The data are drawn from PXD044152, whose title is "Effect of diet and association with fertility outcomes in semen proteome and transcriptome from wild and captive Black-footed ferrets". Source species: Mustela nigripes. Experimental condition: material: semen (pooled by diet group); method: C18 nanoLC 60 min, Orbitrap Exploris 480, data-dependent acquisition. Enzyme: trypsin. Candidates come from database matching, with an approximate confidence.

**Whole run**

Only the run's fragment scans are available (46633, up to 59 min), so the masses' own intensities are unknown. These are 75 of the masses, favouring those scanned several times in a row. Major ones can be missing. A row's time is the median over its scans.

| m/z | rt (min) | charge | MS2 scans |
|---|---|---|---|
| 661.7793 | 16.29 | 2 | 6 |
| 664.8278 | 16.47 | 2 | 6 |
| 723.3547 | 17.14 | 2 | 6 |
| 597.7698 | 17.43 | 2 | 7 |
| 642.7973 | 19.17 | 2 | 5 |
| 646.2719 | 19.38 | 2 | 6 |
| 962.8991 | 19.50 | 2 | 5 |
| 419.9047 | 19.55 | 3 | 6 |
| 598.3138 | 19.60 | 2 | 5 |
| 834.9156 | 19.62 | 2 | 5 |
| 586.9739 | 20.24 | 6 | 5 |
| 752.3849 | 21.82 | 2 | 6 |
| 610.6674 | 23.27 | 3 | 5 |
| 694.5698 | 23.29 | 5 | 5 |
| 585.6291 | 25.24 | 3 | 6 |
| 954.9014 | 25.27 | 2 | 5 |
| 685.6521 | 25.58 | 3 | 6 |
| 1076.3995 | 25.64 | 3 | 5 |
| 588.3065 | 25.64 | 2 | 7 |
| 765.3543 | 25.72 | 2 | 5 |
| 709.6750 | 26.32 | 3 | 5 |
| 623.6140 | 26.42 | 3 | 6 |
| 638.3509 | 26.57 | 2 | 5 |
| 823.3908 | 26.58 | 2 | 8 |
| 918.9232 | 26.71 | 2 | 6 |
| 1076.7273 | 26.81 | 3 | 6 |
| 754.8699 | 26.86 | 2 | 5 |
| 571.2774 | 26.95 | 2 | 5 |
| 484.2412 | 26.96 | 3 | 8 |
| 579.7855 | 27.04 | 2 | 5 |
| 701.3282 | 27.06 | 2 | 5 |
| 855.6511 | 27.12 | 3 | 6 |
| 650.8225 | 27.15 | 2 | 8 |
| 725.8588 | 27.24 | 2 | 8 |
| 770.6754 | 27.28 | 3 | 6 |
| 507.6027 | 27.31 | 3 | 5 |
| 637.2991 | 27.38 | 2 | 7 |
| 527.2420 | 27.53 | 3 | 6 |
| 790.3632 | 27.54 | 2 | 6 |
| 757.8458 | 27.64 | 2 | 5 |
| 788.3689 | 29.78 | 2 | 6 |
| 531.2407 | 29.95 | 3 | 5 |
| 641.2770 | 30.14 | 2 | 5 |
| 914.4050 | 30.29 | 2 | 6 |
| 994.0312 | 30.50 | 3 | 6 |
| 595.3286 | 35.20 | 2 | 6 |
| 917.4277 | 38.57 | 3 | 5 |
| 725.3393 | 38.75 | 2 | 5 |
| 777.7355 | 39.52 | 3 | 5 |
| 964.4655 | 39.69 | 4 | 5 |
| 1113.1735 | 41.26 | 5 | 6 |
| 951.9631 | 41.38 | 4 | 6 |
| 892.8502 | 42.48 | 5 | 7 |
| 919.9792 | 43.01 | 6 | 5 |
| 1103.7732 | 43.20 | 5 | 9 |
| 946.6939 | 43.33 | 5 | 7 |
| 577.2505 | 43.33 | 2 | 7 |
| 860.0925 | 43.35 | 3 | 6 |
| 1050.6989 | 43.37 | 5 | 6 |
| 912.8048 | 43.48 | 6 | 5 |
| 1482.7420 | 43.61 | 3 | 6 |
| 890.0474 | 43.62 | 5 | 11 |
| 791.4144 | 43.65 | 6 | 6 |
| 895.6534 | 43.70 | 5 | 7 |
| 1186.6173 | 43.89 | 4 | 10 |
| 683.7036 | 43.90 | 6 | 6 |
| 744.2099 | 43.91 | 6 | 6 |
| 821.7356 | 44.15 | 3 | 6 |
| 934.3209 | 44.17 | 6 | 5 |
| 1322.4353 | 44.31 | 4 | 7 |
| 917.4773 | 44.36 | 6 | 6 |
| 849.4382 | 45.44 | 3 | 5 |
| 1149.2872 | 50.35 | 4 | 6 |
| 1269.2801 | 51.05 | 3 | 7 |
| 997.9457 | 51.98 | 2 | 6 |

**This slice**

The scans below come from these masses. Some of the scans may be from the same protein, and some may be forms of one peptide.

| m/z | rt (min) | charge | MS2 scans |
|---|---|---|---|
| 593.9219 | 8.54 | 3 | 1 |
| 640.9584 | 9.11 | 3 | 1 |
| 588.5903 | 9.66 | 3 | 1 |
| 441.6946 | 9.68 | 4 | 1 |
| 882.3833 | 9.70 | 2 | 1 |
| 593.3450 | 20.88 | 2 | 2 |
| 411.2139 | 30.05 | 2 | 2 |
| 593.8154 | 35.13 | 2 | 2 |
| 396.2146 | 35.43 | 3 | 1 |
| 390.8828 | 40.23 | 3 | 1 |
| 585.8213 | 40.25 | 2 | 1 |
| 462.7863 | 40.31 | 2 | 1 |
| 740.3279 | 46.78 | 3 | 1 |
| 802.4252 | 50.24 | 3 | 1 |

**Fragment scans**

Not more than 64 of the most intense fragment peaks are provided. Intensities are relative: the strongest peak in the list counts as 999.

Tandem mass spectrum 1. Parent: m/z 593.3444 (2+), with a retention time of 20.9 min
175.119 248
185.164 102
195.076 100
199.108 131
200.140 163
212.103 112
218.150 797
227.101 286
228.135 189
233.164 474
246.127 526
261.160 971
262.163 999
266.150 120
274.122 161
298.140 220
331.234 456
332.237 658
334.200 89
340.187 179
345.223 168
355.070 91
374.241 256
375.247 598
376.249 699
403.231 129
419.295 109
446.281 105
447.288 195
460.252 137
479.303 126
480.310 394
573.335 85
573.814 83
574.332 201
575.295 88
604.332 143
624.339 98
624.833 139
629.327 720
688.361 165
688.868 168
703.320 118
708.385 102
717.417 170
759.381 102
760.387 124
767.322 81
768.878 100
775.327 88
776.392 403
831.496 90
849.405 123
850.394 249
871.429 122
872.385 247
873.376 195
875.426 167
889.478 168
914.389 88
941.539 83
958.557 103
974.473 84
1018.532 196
Fragment ions: 374.241 = y3+ +NLK, 604.332 = y5+ +TE, 717.417 = y6+ +L, 958.557 = y8+ +QI, 228.135 = b2+ +VQ, 941.539 = y8-NH3+, 200.140 = a2+
Candidate: VQQILTENLK
Estimated probability: 50%
Alternatives: none found

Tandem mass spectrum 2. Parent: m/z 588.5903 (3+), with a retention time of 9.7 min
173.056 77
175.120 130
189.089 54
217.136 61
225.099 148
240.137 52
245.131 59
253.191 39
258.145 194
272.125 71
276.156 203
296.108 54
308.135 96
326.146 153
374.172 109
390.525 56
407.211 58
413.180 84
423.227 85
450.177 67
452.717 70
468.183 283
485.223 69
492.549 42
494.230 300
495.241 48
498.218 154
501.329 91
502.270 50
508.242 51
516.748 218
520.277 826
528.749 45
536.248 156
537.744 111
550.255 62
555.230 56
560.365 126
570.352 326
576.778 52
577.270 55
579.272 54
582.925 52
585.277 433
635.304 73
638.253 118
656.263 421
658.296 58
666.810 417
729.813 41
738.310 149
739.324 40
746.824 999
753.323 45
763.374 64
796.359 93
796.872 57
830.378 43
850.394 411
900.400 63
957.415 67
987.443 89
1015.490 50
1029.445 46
Fragment ions: 175.120 = y1+ +R, 407.211 = y3+ +TM, 536.248 = y4+ +E, 326.146 = y5++ +D, 452.717 = y7++ +RP, 516.748 = y8++ +Q, 585.277 = y9++ +H, 666.810 = y10++ +Y, 746.824 = y11++ +C[Carbamidomethyl], 498.218 = y11+++, 796.359 = y12++ +V, 173.056 = b2+ +DG, 272.125 = b3+ +V, 729.813 = b12++, 508.242 = y8-NH3++, 658.296 = y10-NH3++, 738.310 = y11-NH3++, 582.925 = parent-NH3+++
Candidate: DGVC[Carbamidomethyl]YHQRPDETMR
Estimated probability: 99%
Alternatives: none found

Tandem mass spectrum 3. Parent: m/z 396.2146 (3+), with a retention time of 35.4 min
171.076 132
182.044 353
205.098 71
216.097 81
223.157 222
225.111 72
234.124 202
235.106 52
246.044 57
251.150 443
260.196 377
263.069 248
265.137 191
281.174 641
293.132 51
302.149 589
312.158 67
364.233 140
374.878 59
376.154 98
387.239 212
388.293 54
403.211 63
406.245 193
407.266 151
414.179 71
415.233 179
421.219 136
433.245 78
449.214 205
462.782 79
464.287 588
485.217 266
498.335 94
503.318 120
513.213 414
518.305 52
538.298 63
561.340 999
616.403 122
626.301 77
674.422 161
Fragment ions: 260.196 = y2+ +LK, 407.266 = y3+ +F, 464.287 = y4+ +G, 561.340 = y5+ +P, 281.174 = y5++, 674.422 = y6+ +L, 406.245 = y7++ +H, 263.069 = b2+ +DM[Oxidation], 376.154 = b3+ +L, 513.213 = b4+ +H, 626.301 = b5+ +L, 312.158 = b3-CH4SO+, 449.214 = b4-CH4SO+, 485.217 = a4+, 205.098 = internal GF, 223.157 = internal LH-CO, 251.150 = internal LH, 302.149 = internal PGF, 364.233 = internal LHL, 415.233 = internal LPGF
Candidate: DM[Oxidation]LHLPGFLK
Estimated probability: 99%
Alternatives: none found

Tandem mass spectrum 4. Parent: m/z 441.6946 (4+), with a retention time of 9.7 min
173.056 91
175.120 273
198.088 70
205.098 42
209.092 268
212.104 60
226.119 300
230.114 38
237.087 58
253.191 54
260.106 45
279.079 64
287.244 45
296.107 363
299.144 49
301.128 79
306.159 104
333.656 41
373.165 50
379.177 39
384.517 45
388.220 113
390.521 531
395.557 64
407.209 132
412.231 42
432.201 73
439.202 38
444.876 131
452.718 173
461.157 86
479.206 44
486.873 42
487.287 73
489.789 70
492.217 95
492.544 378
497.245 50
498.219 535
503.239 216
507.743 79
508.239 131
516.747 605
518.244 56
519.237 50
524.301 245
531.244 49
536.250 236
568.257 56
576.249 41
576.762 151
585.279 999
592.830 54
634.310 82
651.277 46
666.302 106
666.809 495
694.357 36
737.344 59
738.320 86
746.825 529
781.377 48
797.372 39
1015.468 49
Same neutral mass as scan 2, at another charge and at about the same time. Recurring here: scan 2's y3+, y4+, y7++, y8++, y9++, y10++, y11++ and y11+++.
Fragment ions: 175.120 = y1+ +R, 306.159 = y2+ +M, 407.209 = y3+ +T, 536.250 = y4+ +E, 651.277 = y5+ +D, 452.718 = y7++ +RP, 516.747 = y8++ +Q, 585.279 = y9++ +H, 390.521 = y9+++, 666.809 = y10++ +Y, 444.876 = y10+++, 746.825 = y11++ +C[Carbamidomethyl], 498.219 = y11+++, 531.244 = y12+++ +V, 173.056 = b2+ +DG, 486.873 = b12+++, 518.244 = y4-H2O+, 1015.468 = y8-NH3+, 507.743 = y8-H2O++, 508.239 = y8-NH3++, 576.762 = y9-NH3++, 738.320 = y11-NH3++, 260.106 = internal VC[Carbamidomethyl], 301.128 = internal YH, 461.157 = internal C[Carbamidomethyl]YH, 497.245 = internal QRPD
Candidate: DGVC[Carbamidomethyl]YHQRPDETMR
Estimated probability: 99%
Alternatives: none found

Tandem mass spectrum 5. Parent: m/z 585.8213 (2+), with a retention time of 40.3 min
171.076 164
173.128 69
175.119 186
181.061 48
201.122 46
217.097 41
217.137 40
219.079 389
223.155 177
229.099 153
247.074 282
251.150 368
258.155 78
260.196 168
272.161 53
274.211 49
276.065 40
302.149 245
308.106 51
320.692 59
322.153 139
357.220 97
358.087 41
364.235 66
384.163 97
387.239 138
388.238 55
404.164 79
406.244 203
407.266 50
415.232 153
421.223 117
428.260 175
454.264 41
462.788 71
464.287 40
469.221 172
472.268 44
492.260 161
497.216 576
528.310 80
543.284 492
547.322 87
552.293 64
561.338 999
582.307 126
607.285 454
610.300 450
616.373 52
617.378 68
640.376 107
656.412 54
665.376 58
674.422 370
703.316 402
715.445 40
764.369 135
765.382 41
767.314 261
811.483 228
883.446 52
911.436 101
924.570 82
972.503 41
Compared with scan 3, this peptide measures about 15.99 Da lighter. Shared peaks include scan 3's y2+, y3+, y4+, y5+, y6+ and y7++. Shifted by that mass: scan 3's b2+ to 247.074, b4+ to 497.216, b5+ to 610.300.
Fragment ions: 260.196 = y2+ +LK, 407.266 = y3+ +F, 464.287 = y4+ +G, 561.338 = y5+ +P, 674.422 = y6+ +L, 811.483 = y7+ +H, 406.244 = y7++, 924.570 = y8+ +L, 462.788 = y8++, 528.310 = y9++ +M, 247.074 = b2+ +DM, 497.216 = b4+ +LH, 610.300 = b5+ +L, 764.369 = b7+ +PG, 911.436 = b8+ +F, 219.079 = a2+, 469.221 = a4+, 582.307 = a5+, 883.446 = a8+, 223.155 = internal LH-CO, 251.150 = internal LH, 302.149 = internal PGF, 364.235 = internal LHL, 415.232 = internal LPGF
Candidate: DMLHLPGFLK
Estimated probability: 99%
Alternatives: none found

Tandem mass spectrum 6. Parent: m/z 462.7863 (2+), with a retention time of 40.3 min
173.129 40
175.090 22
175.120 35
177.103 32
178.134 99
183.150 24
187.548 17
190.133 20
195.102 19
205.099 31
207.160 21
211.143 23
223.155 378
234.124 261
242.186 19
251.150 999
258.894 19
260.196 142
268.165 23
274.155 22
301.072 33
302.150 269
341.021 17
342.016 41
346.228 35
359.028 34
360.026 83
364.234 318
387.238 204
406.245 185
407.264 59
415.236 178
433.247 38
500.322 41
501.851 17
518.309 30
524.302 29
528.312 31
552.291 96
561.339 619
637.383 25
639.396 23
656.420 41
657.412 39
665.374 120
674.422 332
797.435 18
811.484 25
Compared with scan 5, this peptide measures about 246.07 Da lighter. Recurring here: that scan's y2+, y3+, y5+, y6+, y7+ and y7++. Moved by the same mass: that scan's b4+ to 251.150 (b2+ here), b5+ to 364.234 (b3+ here), b7+ to 518.309 (b5+ here), b8+ to 665.374 (b6+ here).
Fragment ions: 260.196 = y2+ +LK, 407.264 = y3+ +F, 561.339 = y5+ +PG, 674.422 = y6+ +L, 811.484 = y7+ +H, 406.245 = y7++, 251.150 = b2+ +LH, 364.234 = b3+ +L, 518.309 = b5+ +PG, 665.374 = b6+ +F, 242.186 = y2-H2O+, 346.228 = b3-H2O+, 223.155 = a2+, 637.383 = a6+, 177.103 = internal GF-CO, 183.150 = internal LP-CO, 205.099 = internal GF, 211.143 = internal LP, 268.165 = internal LPG, 302.150 = internal PGF, 415.236 = internal LPGF
Candidate: LHLPGFLK
Estimated probability: 98%
Alternatives: none found

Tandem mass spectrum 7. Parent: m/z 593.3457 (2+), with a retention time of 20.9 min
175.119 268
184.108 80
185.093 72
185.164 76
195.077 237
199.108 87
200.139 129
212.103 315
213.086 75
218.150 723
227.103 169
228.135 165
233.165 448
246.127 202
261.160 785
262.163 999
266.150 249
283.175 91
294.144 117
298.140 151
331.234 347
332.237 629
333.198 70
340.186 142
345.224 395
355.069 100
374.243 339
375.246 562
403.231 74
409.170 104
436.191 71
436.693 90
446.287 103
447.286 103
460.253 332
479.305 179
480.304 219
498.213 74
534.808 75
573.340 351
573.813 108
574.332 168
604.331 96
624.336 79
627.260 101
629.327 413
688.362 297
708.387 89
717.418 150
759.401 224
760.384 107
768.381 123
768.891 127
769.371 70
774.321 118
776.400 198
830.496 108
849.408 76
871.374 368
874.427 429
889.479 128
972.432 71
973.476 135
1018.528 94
Fragment ions: 374.243 = y3+ +NLK, 604.331 = y5+ +TE, 717.418 = y6+ +L, 830.496 = y7+ +I, 228.135 = b2+ +VQ, 534.808 = y9-H2O++, 200.139 = a2+
Candidate: VQQILTENLK
Estimated probability: 65%
Alternatives: none found

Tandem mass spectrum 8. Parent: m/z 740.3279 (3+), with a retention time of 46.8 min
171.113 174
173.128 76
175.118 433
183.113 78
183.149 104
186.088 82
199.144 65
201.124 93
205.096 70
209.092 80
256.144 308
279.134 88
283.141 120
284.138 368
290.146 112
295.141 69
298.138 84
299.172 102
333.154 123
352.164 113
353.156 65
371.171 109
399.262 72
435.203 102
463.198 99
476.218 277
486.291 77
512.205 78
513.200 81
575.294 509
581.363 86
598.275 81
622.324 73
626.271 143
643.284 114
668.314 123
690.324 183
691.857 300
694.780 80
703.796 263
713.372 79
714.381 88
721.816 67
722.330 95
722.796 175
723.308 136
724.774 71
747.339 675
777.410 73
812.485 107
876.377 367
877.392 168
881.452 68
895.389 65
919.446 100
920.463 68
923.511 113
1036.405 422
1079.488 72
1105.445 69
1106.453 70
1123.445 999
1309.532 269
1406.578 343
Fragment ions: 175.118 = y1+ +R, 290.146 = y2+ +D, 476.218 = y3+ +W, 575.294 = y4+ +V, 690.324 = y5+ +D, 747.339 = y6+ +G, 876.377 = y7+ +E, 1036.405 = y8+ +C[Carbamidomethyl], 1123.445 = y9+ +S, 1309.532 = y10+ +W, 1406.578 = y11+ +P, 703.796 = y11++, 171.113 = b2+ +GI, 299.172 = b3+ +Q, 1105.445 = y9-H2O+, 694.780 = y11-H2O++, 1079.488 = b9-NH3+, 186.088 = internal QG, 205.096 = internal GF, 256.144 = internal PW-CO, 284.138 = internal PW, 333.154 = internal QGF, 352.164 = internal GFF, 371.171 = internal PWS, 1106.453 = y9-H2O+ isotope
Candidate: GIQGFFYPWSC[Carbamidomethyl]EGDVWDR
Estimated probability: 99%
Alternatives: none found

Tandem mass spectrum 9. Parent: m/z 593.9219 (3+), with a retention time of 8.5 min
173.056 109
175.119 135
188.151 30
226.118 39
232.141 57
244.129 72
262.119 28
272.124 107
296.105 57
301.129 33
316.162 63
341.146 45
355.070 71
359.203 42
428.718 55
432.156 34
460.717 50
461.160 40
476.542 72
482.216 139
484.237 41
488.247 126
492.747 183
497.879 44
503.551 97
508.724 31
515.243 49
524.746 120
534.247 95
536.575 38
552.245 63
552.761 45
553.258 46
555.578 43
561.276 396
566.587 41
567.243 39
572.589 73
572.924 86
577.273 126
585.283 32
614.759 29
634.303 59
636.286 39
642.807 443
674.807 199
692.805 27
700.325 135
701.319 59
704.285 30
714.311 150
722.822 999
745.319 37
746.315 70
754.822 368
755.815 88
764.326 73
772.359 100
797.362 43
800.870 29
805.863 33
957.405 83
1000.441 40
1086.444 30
Against scan 4, the neutral mass is about 15.99 Da heavier. The peaks in common include scan 4's b2+ and y1+. Moved by the same mass, divided by the ion's charge: scan 4's y4+ to 552.245, y7++ to 460.717, y8++ to 524.746, y10++ to 674.807, y11++ to 754.822.
Fragment ions: 175.119 = y1+ +R, 552.245 = y4+ +ETM[Oxidation], 764.326 = y6+ +PD, 460.717 = y7++ +R, 524.746 = y8++ +Q, 674.807 = y10++ +YH, 754.822 = y11++ +C[Carbamidomethyl], 503.551 = y11+++, 536.575 = y12+++ +V, 555.578 = y13+++ +G, 173.056 = b2+ +DG, 272.124 = b3+ +V, 432.156 = b4+ +C[Carbamidomethyl], 508.724 = b8++, 614.759 = b10++ +PD, 359.203 = y3-CH4SO+, 488.247 = y4-CH4SO+, 700.325 = y6-CH4SO+, 746.315 = y6-H2O+, 428.718 = y7-CH4SO++, 492.747 = y8-CH4SO++, 642.807 = y10-CH4SO++, 722.822 = y11-CH4SO++, 244.129 = a3+, 572.589 = parent-CH4SO+++, 461.160 = internal C[Carbamidomethyl]YH, 572.924 = parent-CH4SO+++ isotope
Candidate: DGVC[Carbamidomethyl]YHQRPDETM[Oxidation]R
Estimated probability: 99%
Alternatives: none found

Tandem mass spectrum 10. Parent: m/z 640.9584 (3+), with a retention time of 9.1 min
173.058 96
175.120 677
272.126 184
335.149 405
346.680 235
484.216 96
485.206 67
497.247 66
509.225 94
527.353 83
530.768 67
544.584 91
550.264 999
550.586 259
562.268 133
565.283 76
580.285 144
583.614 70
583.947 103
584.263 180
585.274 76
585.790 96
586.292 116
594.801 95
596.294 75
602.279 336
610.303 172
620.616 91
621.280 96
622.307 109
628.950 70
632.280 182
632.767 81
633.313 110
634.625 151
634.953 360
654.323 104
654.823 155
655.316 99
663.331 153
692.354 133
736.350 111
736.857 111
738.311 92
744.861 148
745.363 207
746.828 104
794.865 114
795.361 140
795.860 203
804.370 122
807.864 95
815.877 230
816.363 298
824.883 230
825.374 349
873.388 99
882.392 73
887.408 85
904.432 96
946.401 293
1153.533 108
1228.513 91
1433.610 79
Fragment ions: 175.120 = y1+ +R, 692.354 = y5+, 346.680 = y5++, 904.432 = y7+ +PD, 530.768 = y8++ +R, 594.801 = y9++ +Q, 663.331 = y10++ +H, 744.861 = y11++ +Y, 824.883 = y12++ +C[Carbamidomethyl], 173.058 = b2+ +DG, 272.126 = b3+ +V, 1228.513 = b10+, 873.388 = b14++, 887.408 = y7-NH3+, 585.790 = y9-H2O++, 586.292 = y9-NH3++, 654.323 = y10-H2O++, 654.823 = y10-NH3++, 736.350 = y11-NH3++, 815.877 = y12-H2O++, 816.363 = y12-NH3++, 634.625 = parent-H2O+++, 634.953 = parent-NH3+++, 497.247 = internal QRPD, 736.857 = y11-NH3++ isotope, 745.363 = y11++ isotope
Candidate: DGVC[Carbamidomethyl]YHQRPDETMRR selected as M+1
Estimated probability: 99%
Alternatives: none found

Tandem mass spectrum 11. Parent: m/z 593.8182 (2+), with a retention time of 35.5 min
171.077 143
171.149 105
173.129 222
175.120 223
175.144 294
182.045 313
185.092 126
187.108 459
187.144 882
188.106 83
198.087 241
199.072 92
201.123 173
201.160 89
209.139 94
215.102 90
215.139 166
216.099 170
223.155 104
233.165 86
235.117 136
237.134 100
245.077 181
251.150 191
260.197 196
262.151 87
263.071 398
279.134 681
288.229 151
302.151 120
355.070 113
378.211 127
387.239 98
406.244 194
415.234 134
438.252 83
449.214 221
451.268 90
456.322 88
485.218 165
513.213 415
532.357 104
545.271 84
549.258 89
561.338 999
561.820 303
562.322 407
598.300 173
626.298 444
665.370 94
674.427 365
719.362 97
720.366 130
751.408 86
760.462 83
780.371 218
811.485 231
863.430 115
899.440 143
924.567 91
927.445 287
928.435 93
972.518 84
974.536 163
Same neutral mass as scan 3, in a different charge state and at about the same time. The peaks in common include that scan's b2+, b4+, b5+, y2+, y5+, y6+ and y7++.
Fragment ions: 260.197 = y2+ +LK, 561.338 = y5+ +PGF, 674.427 = y6+ +L, 811.485 = y7+ +H, 406.244 = y7++, 924.567 = y8+ +L, 263.071 = b2+ +DM[Oxidation], 513.213 = b4+ +LH, 626.298 = b5+ +L, 780.371 = b7+ +PG, 927.445 = b8+ +F, 199.072 = b2-CH4SO+, 449.214 = b4-CH4SO+, 485.218 = a4+, 598.300 = a5+, 899.440 = a8+, 561.820 = parent-CH4SO++, 302.151 = internal PGF, 415.234 = internal LPGF, 562.322 = parent-CH4SO++ isotope
Candidate: DM[Oxidation]LHLPGFLK
Estimated probability: 99%
Alternatives: none found

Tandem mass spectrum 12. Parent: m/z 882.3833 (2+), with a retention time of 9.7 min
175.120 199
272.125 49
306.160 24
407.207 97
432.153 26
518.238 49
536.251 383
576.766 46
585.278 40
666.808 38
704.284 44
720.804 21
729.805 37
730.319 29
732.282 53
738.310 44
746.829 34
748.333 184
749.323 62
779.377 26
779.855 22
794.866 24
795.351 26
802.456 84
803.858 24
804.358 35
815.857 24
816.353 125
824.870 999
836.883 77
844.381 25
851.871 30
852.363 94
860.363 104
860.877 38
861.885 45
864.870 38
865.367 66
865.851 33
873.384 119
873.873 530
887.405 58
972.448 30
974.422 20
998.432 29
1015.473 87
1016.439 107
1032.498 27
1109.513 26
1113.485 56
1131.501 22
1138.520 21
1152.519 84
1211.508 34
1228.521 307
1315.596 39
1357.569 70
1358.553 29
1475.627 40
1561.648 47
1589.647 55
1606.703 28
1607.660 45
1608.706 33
Same neutral mass as scan 4, in a different charge state and at about the same time. Recurring here: scan 4's y1+, y2+, y3+, y4+, y9++, y10++ and y11++.
Fragment ions: 175.120 = y1+ +R, 306.160 = y2+ +M, 407.207 = y3+ +T, 536.251 = y4+ +E, 748.333 = y6+ +PD, 1032.498 = y8+ +QR, 585.278 = y9++ +H, 666.808 = y10++ +Y, 746.829 = y11++ +C[Carbamidomethyl], 824.870 = y13++ +GV, 272.125 = b3+ +DGV, 432.153 = b4+ +C[Carbamidomethyl], 732.282 = b6+ +YH, 1016.439 = b8+ +QR, 1113.485 = b9+ +P, 1228.521 = b10+ +D, 1357.569 = b11+ +E, 729.805 = b12++ +T, 1589.647 = b13+ +M, 518.238 = y4-H2O+, 730.319 = y6-H2O+, 887.405 = y7-NH3+, 1015.473 = y8-NH3+, 1152.519 = y9-NH3+, 576.766 = y9-NH3++, 1315.596 = y10-NH3+, 1475.627 = y11-NH3+, 738.310 = y11-NH3++, 815.857 = y13-H2O++, 816.353 = y13-NH3++, 998.432 = b8-H2O+, 1211.508 = b10-NH3+, 720.804 = b12-H2O++, 704.284 = a6+, 1561.648 = a13+, 873.384 = parent-H2O++, 873.873 = parent-NH3++
Candidate: DGVC[Carbamidomethyl]YHQRPDETMR
Estimated probability: 99%
Alternatives: none found

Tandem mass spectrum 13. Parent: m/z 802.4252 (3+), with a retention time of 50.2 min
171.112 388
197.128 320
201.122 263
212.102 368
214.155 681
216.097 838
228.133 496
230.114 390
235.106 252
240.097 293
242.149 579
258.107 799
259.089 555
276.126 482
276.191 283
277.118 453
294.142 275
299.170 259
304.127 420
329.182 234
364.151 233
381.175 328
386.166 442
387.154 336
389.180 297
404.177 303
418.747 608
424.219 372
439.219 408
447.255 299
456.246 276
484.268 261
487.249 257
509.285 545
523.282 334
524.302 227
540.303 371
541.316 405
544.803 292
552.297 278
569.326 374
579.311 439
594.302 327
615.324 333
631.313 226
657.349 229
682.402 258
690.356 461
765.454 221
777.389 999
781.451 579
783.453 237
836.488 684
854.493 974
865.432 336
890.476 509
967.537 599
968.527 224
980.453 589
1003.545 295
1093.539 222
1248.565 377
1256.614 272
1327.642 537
Fragment ions: 404.177 = y3+ +QQE, 631.313 = y5+ +QV, 242.149 = b2+ +QI, 456.246 = b4+ +VD, 569.326 = b5+ +I, 682.402 = b6+ +L, 783.453 = b7+ +T, 854.493 = b8+ +A, 258.107 = y2-H2O+, 259.089 = y2-NH3+, 386.166 = y3-H2O+, 387.154 = y3-NH3+, 439.219 = b4-NH3+, 552.297 = b5-NH3+, 765.454 = b7-H2O+, 836.488 = b8-H2O+, 214.155 = a2+, 212.102 = internal ASA-H2O, 228.133 = internal AVG, 230.114 = internal ASA, 329.182 = internal TQV
Candidate: QIVDILTAYASAVGIGTTQVQQE
Estimated probability: 90%
Alternatives: none found

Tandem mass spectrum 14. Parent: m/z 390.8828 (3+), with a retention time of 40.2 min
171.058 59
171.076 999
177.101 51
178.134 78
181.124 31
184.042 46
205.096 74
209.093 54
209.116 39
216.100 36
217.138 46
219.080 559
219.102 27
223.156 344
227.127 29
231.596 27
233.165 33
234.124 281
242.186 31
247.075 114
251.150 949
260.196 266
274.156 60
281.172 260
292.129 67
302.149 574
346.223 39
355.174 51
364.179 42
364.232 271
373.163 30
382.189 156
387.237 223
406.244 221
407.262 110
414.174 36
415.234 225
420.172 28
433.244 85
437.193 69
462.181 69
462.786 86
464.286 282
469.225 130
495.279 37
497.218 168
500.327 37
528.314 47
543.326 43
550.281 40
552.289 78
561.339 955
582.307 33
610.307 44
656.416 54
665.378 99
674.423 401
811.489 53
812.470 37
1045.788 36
Same neutral mass as scan 5, at another charge and at about the same time. The peaks in common include scan 5's y3+, y4+, y5+, y6+, y7+, y7++, y8++ and y9++.
Fragment ions: 260.196 = y2+ +LK, 407.262 = y3+ +F, 464.286 = y4+ +G, 561.339 = y5+ +P, 281.172 = y5++, 674.423 = y6+ +L, 811.489 = y7+ +H, 406.244 = y7++, 462.786 = y8++ +L, 528.314 = y9++ +M, 247.075 = b2+ +DM, 497.218 = b4+ +LH, 610.307 = b5+ +L, 242.186 = y2-H2O+, 219.080 = a2+, 469.225 = a4+, 582.307 = a5+, 302.149 = internal PGF, 364.232 = internal LHL, 382.189 = internal MLH, 415.234 = internal LPGF
Candidate: DMLHLPGFLK
Estimated probability: 99%
Alternatives: none found

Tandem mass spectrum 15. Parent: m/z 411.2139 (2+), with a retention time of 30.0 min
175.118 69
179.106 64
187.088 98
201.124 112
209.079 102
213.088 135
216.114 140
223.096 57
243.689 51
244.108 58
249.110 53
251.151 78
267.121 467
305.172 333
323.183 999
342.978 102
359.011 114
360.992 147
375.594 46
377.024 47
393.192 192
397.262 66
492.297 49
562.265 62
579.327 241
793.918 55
Fragment ions: none
Candidate: no reliable match

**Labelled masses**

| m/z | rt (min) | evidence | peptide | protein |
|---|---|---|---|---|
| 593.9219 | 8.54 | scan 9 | DGVC[Carbamidomethyl]YHQRPDETM[Oxidation]R | TMEM190 |
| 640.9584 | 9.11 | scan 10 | DGVC[Carbamidomethyl]YHQRPDETMRR selected as M+1 | TMEM190 |
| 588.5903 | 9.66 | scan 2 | DGVC[Carbamidomethyl]YHQRPDETMR | TMEM190 |
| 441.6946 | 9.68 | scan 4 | DGVC[Carbamidomethyl]YHQRPDETMR | TMEM190 |
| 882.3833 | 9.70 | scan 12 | DGVC[Carbamidomethyl]YHQRPDETMR | TMEM190 |
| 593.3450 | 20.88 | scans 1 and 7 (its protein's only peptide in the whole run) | VQQILTENLK (uncertain) | DYNLT2, if the peptide is right (rests on one peptide) |
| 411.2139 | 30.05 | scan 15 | unknown | - |
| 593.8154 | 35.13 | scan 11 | DM[Oxidation]LHLPGFLK | TMEM190 |
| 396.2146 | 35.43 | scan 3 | DM[Oxidation]LHLPGFLK | TMEM190 |
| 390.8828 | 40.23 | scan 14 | DMLHLPGFLK | TMEM190 |
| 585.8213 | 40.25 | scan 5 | DMLHLPGFLK | TMEM190 |
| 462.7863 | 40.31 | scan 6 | LHLPGFLK | TMEM190 |
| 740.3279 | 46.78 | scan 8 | GIQGFFYPWSC[Carbamidomethyl]EGDVWDR | TMEM190 |
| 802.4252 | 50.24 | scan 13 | QIVDILTAYASAVGIGTTQVQQE | IMMT |

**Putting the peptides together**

- Scans 2, 3, 4, 5, 6, 8, 9, 10, 11, 12 and 14: 5 peptides of Transmembrane protein 190 (TMEM190, M3Y7X8, Mustela putorius). These scans cover residues 23-40, 64-78 and 108-117 of its 181 residues.